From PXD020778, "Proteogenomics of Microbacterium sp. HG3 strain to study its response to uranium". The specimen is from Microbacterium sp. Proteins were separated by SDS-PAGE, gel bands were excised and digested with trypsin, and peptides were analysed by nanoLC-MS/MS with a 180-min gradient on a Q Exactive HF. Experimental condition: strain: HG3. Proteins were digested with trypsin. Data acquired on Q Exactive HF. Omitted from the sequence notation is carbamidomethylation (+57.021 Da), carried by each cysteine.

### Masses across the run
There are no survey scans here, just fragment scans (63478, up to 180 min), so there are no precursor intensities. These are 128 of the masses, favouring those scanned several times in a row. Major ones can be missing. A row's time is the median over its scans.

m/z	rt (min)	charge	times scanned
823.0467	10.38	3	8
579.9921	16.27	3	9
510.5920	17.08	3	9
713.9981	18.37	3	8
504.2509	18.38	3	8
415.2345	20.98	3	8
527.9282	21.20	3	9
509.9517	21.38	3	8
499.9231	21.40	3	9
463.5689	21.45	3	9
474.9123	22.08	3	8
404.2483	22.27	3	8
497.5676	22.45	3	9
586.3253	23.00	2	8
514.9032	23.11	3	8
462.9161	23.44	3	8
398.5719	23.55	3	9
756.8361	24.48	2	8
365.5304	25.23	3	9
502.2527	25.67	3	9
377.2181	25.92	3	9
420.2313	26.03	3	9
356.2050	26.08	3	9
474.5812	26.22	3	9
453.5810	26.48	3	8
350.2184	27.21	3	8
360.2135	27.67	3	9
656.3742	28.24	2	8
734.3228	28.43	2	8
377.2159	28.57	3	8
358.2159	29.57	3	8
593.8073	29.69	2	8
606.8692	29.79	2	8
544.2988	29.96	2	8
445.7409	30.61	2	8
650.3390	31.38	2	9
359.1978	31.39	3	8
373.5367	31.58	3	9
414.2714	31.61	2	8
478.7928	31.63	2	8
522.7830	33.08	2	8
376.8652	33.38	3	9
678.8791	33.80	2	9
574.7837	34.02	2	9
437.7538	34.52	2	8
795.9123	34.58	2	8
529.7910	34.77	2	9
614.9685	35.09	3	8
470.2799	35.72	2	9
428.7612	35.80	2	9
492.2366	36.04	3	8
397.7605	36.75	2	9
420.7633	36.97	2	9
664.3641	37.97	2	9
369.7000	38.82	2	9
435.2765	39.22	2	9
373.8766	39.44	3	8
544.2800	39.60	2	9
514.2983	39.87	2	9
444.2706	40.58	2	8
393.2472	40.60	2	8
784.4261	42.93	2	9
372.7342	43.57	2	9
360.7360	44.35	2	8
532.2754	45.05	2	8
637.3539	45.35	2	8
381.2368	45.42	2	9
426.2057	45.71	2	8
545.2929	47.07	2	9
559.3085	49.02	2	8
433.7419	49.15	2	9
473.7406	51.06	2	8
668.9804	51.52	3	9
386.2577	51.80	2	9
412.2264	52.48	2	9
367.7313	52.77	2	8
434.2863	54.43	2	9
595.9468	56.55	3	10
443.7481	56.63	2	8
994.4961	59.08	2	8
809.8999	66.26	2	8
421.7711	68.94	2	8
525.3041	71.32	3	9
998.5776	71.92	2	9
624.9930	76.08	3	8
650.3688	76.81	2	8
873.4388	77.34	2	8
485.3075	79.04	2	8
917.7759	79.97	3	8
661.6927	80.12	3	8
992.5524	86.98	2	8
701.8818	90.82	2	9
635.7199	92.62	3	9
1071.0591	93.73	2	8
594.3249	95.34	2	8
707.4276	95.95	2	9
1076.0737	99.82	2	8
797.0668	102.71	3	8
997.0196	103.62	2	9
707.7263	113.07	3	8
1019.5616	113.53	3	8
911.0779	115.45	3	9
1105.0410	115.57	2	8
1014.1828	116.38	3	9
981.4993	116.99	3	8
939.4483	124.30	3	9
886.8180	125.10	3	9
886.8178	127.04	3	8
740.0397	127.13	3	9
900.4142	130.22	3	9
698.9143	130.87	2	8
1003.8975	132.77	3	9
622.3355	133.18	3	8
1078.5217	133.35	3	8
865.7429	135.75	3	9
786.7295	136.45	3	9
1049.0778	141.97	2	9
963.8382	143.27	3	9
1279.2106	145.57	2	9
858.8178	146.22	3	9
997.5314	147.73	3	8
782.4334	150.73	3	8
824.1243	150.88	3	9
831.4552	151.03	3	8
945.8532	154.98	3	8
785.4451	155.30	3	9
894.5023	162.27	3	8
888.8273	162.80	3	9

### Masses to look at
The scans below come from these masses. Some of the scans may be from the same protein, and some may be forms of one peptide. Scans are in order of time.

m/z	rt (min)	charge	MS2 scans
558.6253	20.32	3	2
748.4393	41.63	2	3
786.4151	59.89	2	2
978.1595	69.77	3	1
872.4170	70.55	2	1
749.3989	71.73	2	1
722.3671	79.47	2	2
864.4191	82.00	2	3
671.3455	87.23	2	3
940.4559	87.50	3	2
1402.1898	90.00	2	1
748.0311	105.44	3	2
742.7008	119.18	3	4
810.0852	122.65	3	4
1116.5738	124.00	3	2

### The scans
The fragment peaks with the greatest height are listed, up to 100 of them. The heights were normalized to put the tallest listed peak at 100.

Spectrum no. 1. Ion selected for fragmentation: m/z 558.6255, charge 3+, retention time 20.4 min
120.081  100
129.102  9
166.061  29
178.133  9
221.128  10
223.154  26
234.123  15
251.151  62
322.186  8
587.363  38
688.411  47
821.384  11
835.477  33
Peaks accounted for: {"y6": 587.363, "y7 +T": 688.411, "y8 +F": 835.477, "b2 +LH": 251.151, "b3 +A": 322.186, "y1-H2O": 129.102, "b8-H2O": 821.384, "a2": 223.154, "immonium F": 120.081}
Leading candidate: LHAGTEETFTGIRGGK [0.90]

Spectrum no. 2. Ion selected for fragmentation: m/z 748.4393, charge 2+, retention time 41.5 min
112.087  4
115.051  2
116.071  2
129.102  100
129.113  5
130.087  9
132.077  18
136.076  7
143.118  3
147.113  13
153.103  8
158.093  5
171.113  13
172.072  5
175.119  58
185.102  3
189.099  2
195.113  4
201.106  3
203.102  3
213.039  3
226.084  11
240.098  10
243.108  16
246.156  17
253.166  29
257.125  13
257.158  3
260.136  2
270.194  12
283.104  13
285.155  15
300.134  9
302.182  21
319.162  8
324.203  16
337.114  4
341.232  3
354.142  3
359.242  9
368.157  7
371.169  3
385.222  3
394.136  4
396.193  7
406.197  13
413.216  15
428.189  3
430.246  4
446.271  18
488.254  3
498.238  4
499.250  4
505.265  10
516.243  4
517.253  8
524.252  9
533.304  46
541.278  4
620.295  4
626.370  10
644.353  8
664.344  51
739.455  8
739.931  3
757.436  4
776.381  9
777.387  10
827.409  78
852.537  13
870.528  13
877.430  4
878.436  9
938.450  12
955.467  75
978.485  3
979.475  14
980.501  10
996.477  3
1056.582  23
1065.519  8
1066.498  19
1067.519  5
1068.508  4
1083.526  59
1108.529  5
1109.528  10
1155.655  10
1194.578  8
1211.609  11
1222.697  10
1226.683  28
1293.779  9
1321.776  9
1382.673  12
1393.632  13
Peaks accounted for: {"y1 +R": 175.119, "y5": 644.353, "y6 +I": 757.436, "y7 +L": 870.528, "y9 +GE": 1056.582, "y10 +V": 1155.655, "y11 +A": 1226.683, "b2 +IR": 270.194, "b3 +A": 341.232, "b6 +VGE": 626.370, "b7 +L": 739.455, "b8 +I": 852.537, "b11 +QNQ": 1222.697, "b12 +V": 1321.776, "y1-NH3": 158.093, "y2-NH3": 257.158, "y3-NH3": 385.222, "b2-NH3": 253.166, "b3-NH3": 324.203, "a12": 1293.779, "precursor-NH3++": 739.931, "internal-QNQ": 371.169, "immonium R-NH3": 112.087, "immonium R": 129.113}
Leading candidate: IRAVGELIQNQVR [0.99]

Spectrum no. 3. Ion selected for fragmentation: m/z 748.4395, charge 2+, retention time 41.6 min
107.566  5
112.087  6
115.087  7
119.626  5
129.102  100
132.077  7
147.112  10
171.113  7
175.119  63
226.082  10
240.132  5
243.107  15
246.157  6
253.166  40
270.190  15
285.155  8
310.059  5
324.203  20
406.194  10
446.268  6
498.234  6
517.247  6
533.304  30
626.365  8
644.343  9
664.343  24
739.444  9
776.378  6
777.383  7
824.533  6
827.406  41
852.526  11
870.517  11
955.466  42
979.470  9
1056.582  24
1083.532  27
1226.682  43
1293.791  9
Same precursor as scan 2 and at about the same time. The peaks in common include that scan's b6, b7, b8, y1, y5, y7, y9 and y11.
Peaks accounted for: {"y1 +R": 175.119, "y5": 644.343, "y7 +LI": 870.517, "y9 +GE": 1056.582, "y11 +AV": 1226.682, "b2 +IR": 270.190, "b6": 626.365, "b7 +L": 739.444, "b8 +I": 852.526, "b2-NH3": 253.166, "b3-NH3": 324.203, "a8": 824.533, "immonium R-NH3": 112.087}
Leading candidate: IRAVGELIQNQVR [0.99]

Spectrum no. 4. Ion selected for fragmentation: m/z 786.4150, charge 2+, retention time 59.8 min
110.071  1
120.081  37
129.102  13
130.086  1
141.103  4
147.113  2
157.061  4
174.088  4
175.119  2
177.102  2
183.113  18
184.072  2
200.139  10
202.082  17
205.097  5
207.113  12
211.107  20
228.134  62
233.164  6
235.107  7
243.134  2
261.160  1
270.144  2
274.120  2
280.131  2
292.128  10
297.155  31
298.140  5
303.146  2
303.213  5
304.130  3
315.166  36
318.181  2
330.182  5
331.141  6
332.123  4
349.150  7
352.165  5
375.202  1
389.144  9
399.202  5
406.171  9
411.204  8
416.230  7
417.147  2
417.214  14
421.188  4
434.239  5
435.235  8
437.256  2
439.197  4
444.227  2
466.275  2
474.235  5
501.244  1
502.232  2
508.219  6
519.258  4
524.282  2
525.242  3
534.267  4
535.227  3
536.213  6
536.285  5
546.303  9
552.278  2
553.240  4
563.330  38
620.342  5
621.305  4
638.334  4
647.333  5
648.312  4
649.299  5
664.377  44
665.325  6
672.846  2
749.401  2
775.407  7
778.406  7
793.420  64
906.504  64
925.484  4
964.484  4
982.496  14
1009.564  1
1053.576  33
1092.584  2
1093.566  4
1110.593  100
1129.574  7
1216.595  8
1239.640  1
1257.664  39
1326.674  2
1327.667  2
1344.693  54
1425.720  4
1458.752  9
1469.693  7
Peaks accounted for: {"y1 +K": 147.113, "y2 +R": 303.213, "y3 +Y": 466.275, "y4 +P": 563.330, "y5 +T": 664.377, "y6 +E": 793.420, "y7 +I": 906.504, "y8 +F": 1053.576, "y9 +G": 1110.593, "y10 +F": 1257.664, "y11 +S": 1344.693, "y11++": 672.846, "b2 +IN": 228.134, "b3 +S": 315.166, "b5 +FG": 519.258, "b12": 1425.720, "y1-H2O": 129.102, "y1-NH3": 130.086, "y4-NH3": 546.303, "y6-H2O": 775.407, "y9-H2O": 1092.584, "y9-NH3": 1093.566, "y10-H2O": 1239.640, "y11-H2O": 1326.674, "y11-NH3": 1327.667, "b2-NH3": 211.107, "b3-H2O": 297.155, "b3-NH3": 298.140, "b4-H2O": 444.227, "b5-H2O": 501.244, "b5-NH3": 502.232, "b6-H2O": 648.312, "b6-NH3": 649.299, "a2": 200.139, "internal-NS-CO": 174.088, "internal-FG-CO": 177.102, "internal-NS-H2O": 184.072, "internal-NS": 202.082, "internal-FG": 205.097, "internal-SF-CO": 207.113, "internal-FI-CO": 233.164, "internal-SF": 235.107, "internal-IE": 243.134, "internal-FI": 261.160, "internal-SFG-H2O": 274.120, "internal-SFG": 292.128, "internal-GFI": 318.181, "internal-NSF-H2O": 331.141, "internal-NSF": 349.150, "internal-FGF": 352.165, "internal-NSFG": 406.171, "internal-SFGF": 439.197, "immonium F": 120.081}
Leading candidate: INSFGFIETPYRK [0.99]

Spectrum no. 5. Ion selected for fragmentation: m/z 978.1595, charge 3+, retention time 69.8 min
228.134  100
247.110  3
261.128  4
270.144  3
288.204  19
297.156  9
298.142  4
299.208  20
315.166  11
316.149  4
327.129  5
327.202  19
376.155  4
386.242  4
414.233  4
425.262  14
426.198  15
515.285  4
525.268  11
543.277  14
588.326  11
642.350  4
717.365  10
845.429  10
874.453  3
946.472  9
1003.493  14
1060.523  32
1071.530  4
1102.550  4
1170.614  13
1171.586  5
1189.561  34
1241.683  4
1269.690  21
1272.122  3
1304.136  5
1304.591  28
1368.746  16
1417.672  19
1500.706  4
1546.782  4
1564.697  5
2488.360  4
Peaks accounted for: {"y2 +LR": 288.204, "y3 +H": 425.262, "y4 +Y": 588.326, "y5 +E": 717.365, "y6 +Q": 845.429, "y7 +T": 946.472, "y8 +G": 1003.493, "y9 +G": 1060.523, "y10 +E": 1189.561, "y11 +D": 1304.591, "y12 +L": 1417.672, "y13 +M(+15.99)": 1564.697, "y19++": 1102.550, "b3 +AGV": 228.134, "b4 +V": 327.202, "b5 +S": 414.233, "b6 +E": 543.277, "b7 +V": 642.350, "b11": 1071.530, "b12 +V": 1170.614, "b13 +V": 1269.690, "b14 +V": 1368.746, "y13-CH4SO": 1500.706, "b6-H2O": 525.268, "a4": 299.208, "a5": 386.242, "a6": 515.285, "a13": 1241.683, "internal-VM(+15.99)": 247.110, "internal-M(+15.99)L": 261.128, "internal-VSE-H2O": 298.142, "internal-VSE": 316.149, "internal-M(+15.99)LD": 376.155}
Leading candidate: AGVVSEVSADRVVVM(+15.99)LDEGGTQEYHLR [0.90]

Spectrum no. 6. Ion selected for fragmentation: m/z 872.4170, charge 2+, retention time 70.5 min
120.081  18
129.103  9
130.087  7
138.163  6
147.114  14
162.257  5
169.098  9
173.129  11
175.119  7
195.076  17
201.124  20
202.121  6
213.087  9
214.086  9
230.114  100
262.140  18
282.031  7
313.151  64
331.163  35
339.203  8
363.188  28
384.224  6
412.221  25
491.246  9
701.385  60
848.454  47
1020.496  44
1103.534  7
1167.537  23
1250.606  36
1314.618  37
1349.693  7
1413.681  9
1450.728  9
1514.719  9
Peaks accounted for: {"y1 +K": 147.114, "y2 +D": 262.140, "y3 +T": 363.188, "y4 +Q": 491.246, "y6 +PL": 701.385, "y7 +F": 848.454, "y9 +GD": 1020.496, "y10 +M(+15.99)": 1167.537, "y11 +F": 1314.618, "y12 +V": 1413.681, "y13 +T": 1514.719, "b2 +TQ": 230.114, "b3 +T": 331.163, "y1-H2O": 129.103, "y1-NH3": 130.087, "y10-CH4SO": 1103.534, "y11-CH4SO": 1250.606, "y13-CH4SO": 1450.728, "b2-NH3": 213.087, "b3-H2O": 313.151, "b4-H2O": 412.221, "a2": 202.121, "internal-TV-CO": 173.129, "internal-TV": 201.124, "internal-PLQ": 339.203, "immonium F": 120.081}
Leading candidate: TQTVFM(+15.99)GDFPLQTDK [0.99]

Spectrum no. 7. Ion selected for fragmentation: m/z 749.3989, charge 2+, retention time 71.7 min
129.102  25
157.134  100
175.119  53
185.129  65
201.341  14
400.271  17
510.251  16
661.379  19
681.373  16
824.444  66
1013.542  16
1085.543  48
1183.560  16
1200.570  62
Peaks accounted for: {"y1 +R": 175.119, "y3 +PK": 400.271, "y5 +FN": 661.379, "y6 +Y": 824.444, "y8 +NF": 1085.543, "y9 +D": 1200.570, "b2 +AL": 185.129, "y9-NH3": 1183.560, "b5-NH3": 510.251, "a2": 157.134}
Leading candidate: ALLDNFYFNPKR [0.99]

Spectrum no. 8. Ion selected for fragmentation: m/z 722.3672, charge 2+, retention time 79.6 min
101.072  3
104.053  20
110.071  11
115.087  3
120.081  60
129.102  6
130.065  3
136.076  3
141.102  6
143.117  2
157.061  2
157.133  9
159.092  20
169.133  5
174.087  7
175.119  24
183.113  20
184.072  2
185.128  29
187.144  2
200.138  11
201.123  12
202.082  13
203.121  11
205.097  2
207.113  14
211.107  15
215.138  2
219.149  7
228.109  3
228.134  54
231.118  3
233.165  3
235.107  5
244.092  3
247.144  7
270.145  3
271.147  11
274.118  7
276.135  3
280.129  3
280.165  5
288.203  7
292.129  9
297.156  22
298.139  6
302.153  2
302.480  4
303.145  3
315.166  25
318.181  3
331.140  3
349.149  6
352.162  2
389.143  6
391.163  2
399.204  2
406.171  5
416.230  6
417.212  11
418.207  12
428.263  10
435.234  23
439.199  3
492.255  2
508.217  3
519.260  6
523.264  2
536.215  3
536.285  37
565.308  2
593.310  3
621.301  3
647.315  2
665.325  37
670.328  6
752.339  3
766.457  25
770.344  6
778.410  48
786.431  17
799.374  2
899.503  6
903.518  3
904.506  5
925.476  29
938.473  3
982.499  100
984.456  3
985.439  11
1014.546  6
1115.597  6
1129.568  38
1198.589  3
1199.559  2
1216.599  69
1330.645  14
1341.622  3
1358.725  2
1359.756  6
Relative to scan 4, the neutral mass is about 128.10 Da lighter. Recurring here: that scan's b2, b3 and b5. Shifted by that mass: that scan's y2 to 175.119 (y1 here), y4 to 435.234 (y3 here), y5 to 536.285 (y4 here), y6 to 665.325 (y5 here), y7 to 778.410 (y6 here).
Peaks accounted for: {"y1 +R": 175.119, "y3 +PY": 435.234, "y4 +T": 536.285, "y5 +E": 665.325, "y6 +I": 778.410, "y7 +F": 925.476, "y8 +G": 982.499, "y9 +F": 1129.568, "y10 +S": 1216.599, "y11 +N": 1330.645, "b2 +IN": 228.134, "b3 +S": 315.166, "b5 +FG": 519.260, "y3-NH3": 418.207, "y5-H2O": 647.315, "y10-H2O": 1198.589, "b2-NH3": 211.107, "b3-H2O": 297.156, "b3-NH3": 298.139, "a2": 200.138, "internal-NS-CO": 174.087, "internal-NS-H2O": 184.072, "internal-NS": 202.082, "internal-FG": 205.097, "internal-SF-CO": 207.113, "internal-SF": 235.107, "internal-SFG-H2O": 274.118, "internal-SFG": 292.129, "internal-GFI": 318.181, "internal-NSF-H2O": 331.140, "internal-NSF": 349.149, "internal-NSFG": 406.171, "internal-SFGF": 439.199, "immonium F": 120.081, "immonium Y": 136.076}
Leading candidate: INSFGFIETPYR [0.99]

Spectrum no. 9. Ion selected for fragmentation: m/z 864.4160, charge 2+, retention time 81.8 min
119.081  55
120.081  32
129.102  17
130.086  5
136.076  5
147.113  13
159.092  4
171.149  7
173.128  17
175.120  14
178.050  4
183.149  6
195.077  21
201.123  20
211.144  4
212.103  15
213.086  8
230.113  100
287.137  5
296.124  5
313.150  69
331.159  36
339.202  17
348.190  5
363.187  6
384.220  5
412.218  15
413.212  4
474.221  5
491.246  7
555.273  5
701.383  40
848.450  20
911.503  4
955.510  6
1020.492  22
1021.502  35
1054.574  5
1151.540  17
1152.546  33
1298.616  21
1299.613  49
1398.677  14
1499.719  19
Against scan 6, this peptide measures about 16.00 Da lighter. Recurring here: scan 6's b2, b3, y1, y3, y4, y6, y7 and y9. Moved by the same mass: scan 6's y10 to 1151.540, y11 to 1298.616.
Peaks accounted for: {"y1 +K": 147.113, "y3 +TD": 363.187, "y4 +Q": 491.246, "y6 +PL": 701.383, "y7 +F": 848.450, "y9 +GD": 1020.492, "y10 +M": 1151.540, "y11 +F": 1298.616, "b2 +TQ": 230.113, "b3 +T": 331.159, "y1-H2O": 129.102, "y1-NH3": 130.086, "y4-NH3": 474.221, "b2-H2O": 212.103, "b2-NH3": 213.086, "b3-H2O": 313.150, "b4-H2O": 412.218, "internal-TV-CO": 173.128, "internal-PL-CO": 183.149, "internal-TV": 201.123, "internal-PL": 211.144, "internal-PLQ": 339.202, "internal-TVF": 348.190, "internal-PLQTD": 555.273, "immonium F": 120.081}
Leading candidate: TQTVFMGDFPLQTDK [0.99]

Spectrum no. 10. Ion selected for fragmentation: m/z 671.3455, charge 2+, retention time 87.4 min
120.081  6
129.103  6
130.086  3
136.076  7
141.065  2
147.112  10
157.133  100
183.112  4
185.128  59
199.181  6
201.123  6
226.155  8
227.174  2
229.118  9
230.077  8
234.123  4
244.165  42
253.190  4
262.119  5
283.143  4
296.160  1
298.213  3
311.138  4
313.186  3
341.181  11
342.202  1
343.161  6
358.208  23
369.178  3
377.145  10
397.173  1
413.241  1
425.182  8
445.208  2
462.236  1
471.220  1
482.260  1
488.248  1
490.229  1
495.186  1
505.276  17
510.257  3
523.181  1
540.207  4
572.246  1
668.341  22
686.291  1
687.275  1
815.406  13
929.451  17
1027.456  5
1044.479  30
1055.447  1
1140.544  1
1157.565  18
Against scan 7, this peptide measures about 156.11 Da lighter. The peaks in common include scan 7's b2. Shifted by that mass: that scan's y3 to 244.165 (y2 here), y5 to 505.276 (y4 here), y6 to 668.341 (y5 here), y8 to 929.451 (y7 here), y9 to 1044.479 (y8 here).
Peaks accounted for: {"y1 +K": 147.112, "y2 +P": 244.165, "y3 +N": 358.208, "y4 +F": 505.276, "y5 +Y": 668.341, "y6 +F": 815.406, "y7 +N": 929.451, "y8 +D": 1044.479, "y9 +L": 1157.565, "b2 +AL": 185.128, "b3 +L": 298.213, "b4 +D": 413.241, "y1-H2O": 129.103, "y1-NH3": 130.086, "y2-H2O": 226.155, "y3-NH3": 341.181, "y4-NH3": 488.248, "y8-NH3": 1027.456, "y9-NH3": 1140.544, "b5-NH3": 510.257, "a2": 157.133, "internal-LL-CO": 199.181, "internal-LD-CO": 201.123, "internal-LL": 227.174, "internal-LD": 229.118, "internal-DN": 230.077, "internal-NF-CO": 234.123, "internal-NF": 262.119, "internal-FY-CO": 283.143, "internal-FY": 311.138, "internal-LLD": 342.202, "internal-LDN": 343.161, "internal-DNF": 377.145, "internal-NFY": 425.182, "internal-LDNF": 490.229, "internal-DNFY": 540.207, "internal-NFYF": 572.246, "immonium F": 120.081, "immonium Y": 136.076}
Leading candidate: ALLDNFYFNPK [0.99]

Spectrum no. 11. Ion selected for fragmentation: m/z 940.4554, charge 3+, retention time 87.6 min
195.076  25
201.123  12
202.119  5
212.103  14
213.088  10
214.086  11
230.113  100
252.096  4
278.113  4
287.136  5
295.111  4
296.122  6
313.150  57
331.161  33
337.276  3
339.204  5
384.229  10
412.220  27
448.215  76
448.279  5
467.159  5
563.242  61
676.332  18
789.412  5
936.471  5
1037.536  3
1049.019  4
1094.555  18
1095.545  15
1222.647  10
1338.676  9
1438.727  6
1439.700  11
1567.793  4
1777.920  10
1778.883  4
Compared with scan 6, the neutral mass is about 1075.52 Da heavier. Recurring here: scan 6's b2 and b3. Shifted by that mass: that scan's y1 to 1222.647 (y11 here), y3 to 1438.727 (y13 here).
Peaks accounted for: {"y4": 448.215, "y5 +N(+0.98)": 563.242, "y6 +I": 676.332, "y7 +I": 789.412, "y8 +F": 936.471, "y9 +T": 1037.536, "y10 +G": 1094.555, "y11 +K": 1222.647, "y13 +TD": 1438.727, "b2 +TQ": 230.113, "b3 +T": 331.161, "y2-NH3": 287.136, "b2-H2O": 212.103, "b2-NH3": 213.088, "b3-H2O": 313.150, "b4-H2O": 412.220, "a2": 202.119, "internal-TV": 201.123, "internal-FM(+15.99)": 295.111, "internal-PLQ": 339.204, "internal-FM(+15.99)GD": 467.159}
Leading candidate: TQTVFM(+15.99)GDFPLQTDKGTFIIN(+0.98)GSER [0.90]

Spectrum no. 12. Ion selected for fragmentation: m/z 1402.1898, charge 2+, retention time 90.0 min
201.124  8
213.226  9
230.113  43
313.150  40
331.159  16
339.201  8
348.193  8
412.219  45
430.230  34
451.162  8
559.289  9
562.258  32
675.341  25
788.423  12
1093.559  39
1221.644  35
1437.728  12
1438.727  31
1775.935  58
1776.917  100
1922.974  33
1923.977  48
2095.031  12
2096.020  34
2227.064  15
Compared with scan 9, this peptide measures about 1075.55 Da heavier. The peaks in common include scan 9's b2 and b3. Moved by the same mass: that scan's y6 to 1776.917 (y16 here), y7 to 1923.977 (y17 here), y9 to 2096.020 (y19 here), y10 to 2227.064 (y20 here).
Peaks accounted for: {"y5": 562.258, "y6 +I": 675.341, "y7 +I": 788.423, "y10 +GTF": 1093.559, "y11 +K": 1221.644, "y13 +TD": 1437.728, "y16 +PLQ(+0.98)": 1776.917, "y17 +F": 1923.977, "y19 +GD": 2096.020, "y20 +M": 2227.064, "b2 +TQ": 230.113, "b3 +T": 331.159, "b4 +V": 430.230, "b3-H2O": 313.150, "b4-H2O": 412.219, "b5-H2O": 559.289, "internal-TV": 201.124, "internal-TVF": 348.193, "internal-FMGD": 451.162}
Leading candidate: TQTVFMGDFPLQ(+0.98)TDKGTFIINGSER [0.80]; TQTVFMGDFPLQTDKGTFIINGSER selected as M+1 [0.10]

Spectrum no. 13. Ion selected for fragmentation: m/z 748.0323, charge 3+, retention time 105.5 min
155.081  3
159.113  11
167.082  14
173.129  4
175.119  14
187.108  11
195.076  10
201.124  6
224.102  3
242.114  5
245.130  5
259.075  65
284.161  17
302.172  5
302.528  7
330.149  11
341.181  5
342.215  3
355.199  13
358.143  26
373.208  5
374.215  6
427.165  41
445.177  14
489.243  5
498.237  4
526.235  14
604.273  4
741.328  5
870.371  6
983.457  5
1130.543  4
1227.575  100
Peaks accounted for: {"y1 +R": 175.119, "y3 +AQ": 374.215, "y4 +D": 489.243, "y5 +D": 604.273, "y6 +H": 741.328, "y7 +E": 870.371, "y8 +L": 983.457, "y10 +PF": 1227.575, "b2 +(-17.03)-QM(+15.99)": 259.075, "b3 +V": 358.143, "b4 +S": 445.177, "b2-CH4SO": 195.076, "b4-H2O": 427.165, "b5-H2O": 526.235, "a3": 330.149, "internal-VS-CO": 159.113, "internal-SL-CO": 173.129, "internal-VS": 187.108, "internal-SL": 201.124, "internal-PF": 245.130, "internal-TSL-H2O": 284.161, "internal-TSL": 302.172, "internal-ATSL": 373.208}
Leading candidate: (-17.03)-QM(+15.99)VSVATSLVPFLEHDDAQR [0.99]

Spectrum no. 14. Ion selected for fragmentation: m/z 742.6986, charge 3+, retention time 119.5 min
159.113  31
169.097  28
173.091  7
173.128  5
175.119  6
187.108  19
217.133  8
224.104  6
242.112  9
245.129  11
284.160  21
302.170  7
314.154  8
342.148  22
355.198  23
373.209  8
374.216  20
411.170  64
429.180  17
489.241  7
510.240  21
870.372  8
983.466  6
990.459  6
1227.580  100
Compared with scan 13, this peptide measures about 16.00 Da lighter. Recurring here: that scan's y1, y3, y4, y7, y8 and y10. Shifted by that mass: that scan's b3 to 342.148, b4 to 429.180.
Peaks accounted for: {"y1 +R": 175.119, "y3 +AQ": 374.216, "y4 +D": 489.241, "y4++": 245.129, "y7 +EHD": 870.372, "y8 +L": 983.466, "y10 +PF": 1227.580, "b3 +(-17.03)-QMV": 342.148, "b4 +S": 429.180, "b4-H2O": 411.170, "b5-H2O": 510.240, "a3": 314.154, "internal-VS-CO": 159.113, "internal-VS-H2O": 169.097, "internal-AT": 173.091, "internal-VS": 187.108, "internal-TSL-H2O": 284.160, "internal-TSL": 302.170, "internal-ATSL": 373.209}
Leading candidate: (-17.03)-QMVSVATSLVPFLEHDDAQR [0.90]

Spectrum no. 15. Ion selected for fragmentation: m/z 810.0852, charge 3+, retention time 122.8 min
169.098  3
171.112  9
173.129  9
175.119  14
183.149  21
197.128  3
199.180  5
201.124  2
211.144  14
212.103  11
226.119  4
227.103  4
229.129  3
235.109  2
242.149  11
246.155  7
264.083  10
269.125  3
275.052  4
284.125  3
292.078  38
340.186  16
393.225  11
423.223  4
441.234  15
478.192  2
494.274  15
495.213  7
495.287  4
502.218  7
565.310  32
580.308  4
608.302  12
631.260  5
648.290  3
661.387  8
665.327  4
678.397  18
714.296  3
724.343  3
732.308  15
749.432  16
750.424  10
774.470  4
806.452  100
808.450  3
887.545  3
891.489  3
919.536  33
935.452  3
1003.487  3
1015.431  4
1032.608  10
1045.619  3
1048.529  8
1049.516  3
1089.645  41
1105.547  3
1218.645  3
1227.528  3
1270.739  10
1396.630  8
Peaks accounted for: {"y1 +R": 175.119, "y2 +A": 246.155, "y3 +F": 393.225, "y4 +T": 494.274, "y5 +A": 565.310, "y6 +L": 678.397, "y7 +A": 749.432, "y8 +G": 806.452, "y9 +I": 919.536, "y11 +GL": 1089.645, "b2 +MC": 292.078, "b4 +PI": 502.218, "b5 +E": 631.260, "b6 +T": 732.308, "b9 +PEG": 1015.431, "b13": 1396.630, "y2-NH3": 229.129, "b6-H2O": 714.296, "a2": 264.083, "internal-IG": 171.112, "internal-PI-CO": 183.149, "internal-PI": 211.144, "internal-PN": 212.103, "internal-PE": 227.103, "internal-GPN": 269.125, "internal-PEG": 284.125, "internal-PIE": 340.186, "internal-PIET": 441.234, "internal-PEGPNI": 608.302}
Leading candidate: MCPIETPEGPNIGLIGALATFAR [0.99]
Likely co-fragmented peptide: GALFDTPVVFLPQSAILGTGTVVK, charge 3, m/z 810.79; its peaks: b3 242.149, y7 661.387, y8 774.470, y13 1270.739

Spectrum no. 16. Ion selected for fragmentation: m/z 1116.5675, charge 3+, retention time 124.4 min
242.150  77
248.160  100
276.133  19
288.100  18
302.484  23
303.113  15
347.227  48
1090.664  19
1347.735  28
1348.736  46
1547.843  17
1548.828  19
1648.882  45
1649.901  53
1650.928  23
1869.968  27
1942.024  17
Peaks accounted for: {"y2 +TK": 248.160, "y3 +V": 347.227, "y12": 1347.735, "y14 +SI": 1547.843, "y15 +T": 1648.882, "b3 +ALG": 242.150, "internal-FAG": 276.133}
Leading candidate: ALGM(+15.99)TSEEILAEFAGYTSIEETLAKDTIVTK [0.60]; none of these [0.40]

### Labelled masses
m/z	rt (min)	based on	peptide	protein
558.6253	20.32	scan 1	LHAGTEETFTGIRGGK	DNA-directed RNA polymerase subunit beta (A0ACD4B8C8)
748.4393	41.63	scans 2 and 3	IRAVGELIQNQVR	DNA-directed RNA polymerase subunit beta (A0ACD4B8C8)
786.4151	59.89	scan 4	INSFGFIETPYRK	DNA-directed RNA polymerase subunit beta (A0ACD4B8C8)
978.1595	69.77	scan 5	AGVVSEVSADRVVVM(+15.99)LDEGGTQEYHLR	DNA-directed RNA polymerase subunit beta (A0ACD4B8C8)
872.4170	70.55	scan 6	TQTVFM(+15.99)GDFPLQTDK	DNA-directed RNA polymerase subunit beta (A0ACD4B8C8)
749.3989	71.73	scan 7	ALLDNFYFNPKR	DNA-directed RNA polymerase subunit beta (A0ACD4B8C8)
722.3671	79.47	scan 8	INSFGFIETPYR	DNA-directed RNA polymerase subunit beta (A0ACD4B8C8)
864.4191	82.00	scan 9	TQTVFMGDFPLQTDK	DNA-directed RNA polymerase subunit beta (A0ACD4B8C8)
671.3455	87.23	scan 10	ALLDNFYFNPK	DNA-directed RNA polymerase subunit beta (A0ACD4B8C8)
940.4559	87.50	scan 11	TQTVFM(+15.99)GDFPLQTDKGTFIIN(+0.98)GSER	DNA-directed RNA polymerase subunit beta (A0ACD4B8C8)
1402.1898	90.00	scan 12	TQTVFMGDFPLQ(+0.98)TDKGTFIINGSER (uncertain)	DNA-directed RNA polymerase subunit beta (A0ACD4B8C8)
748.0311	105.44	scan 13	(-17.03)-QM(+15.99)VSVATSLVPFLEHDDAQR	DNA-directed RNA polymerase subunit beta (A0ACD4B8C8)
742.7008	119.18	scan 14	(-17.03)-QMVSVATSLVPFLEHDDAQR	DNA-directed RNA polymerase subunit beta (A0ACD4B8C8)
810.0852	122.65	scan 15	MCPIETPEGPNIGLIGALATFAR	DNA-directed RNA polymerase subunit beta (A0ACD4B8C8)
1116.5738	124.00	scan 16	ALGM(+15.99)TSEEILAEFAGYTSIEETLAKDTIVTK (uncertain)	DNA-directed RNA polymerase subunit beta (A0ACD4B8C8), if the peptide is right

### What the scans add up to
- Scans 1, 2, 3, 4, 5, 6, 7, 8, 9, 10, 11, 12, 13, 14 and 15: 11 peptides of DNA-directed RNA polymerase subunit beta (NMQ05_03935, A0ACD4B8C8, Microbacterium maritypicum). These scans cover residues 137-161, 282-293, 334-349, 368-380, 473-508, 577-596 and 639-665 of its 1167 residues. Scan 16 may belong here too.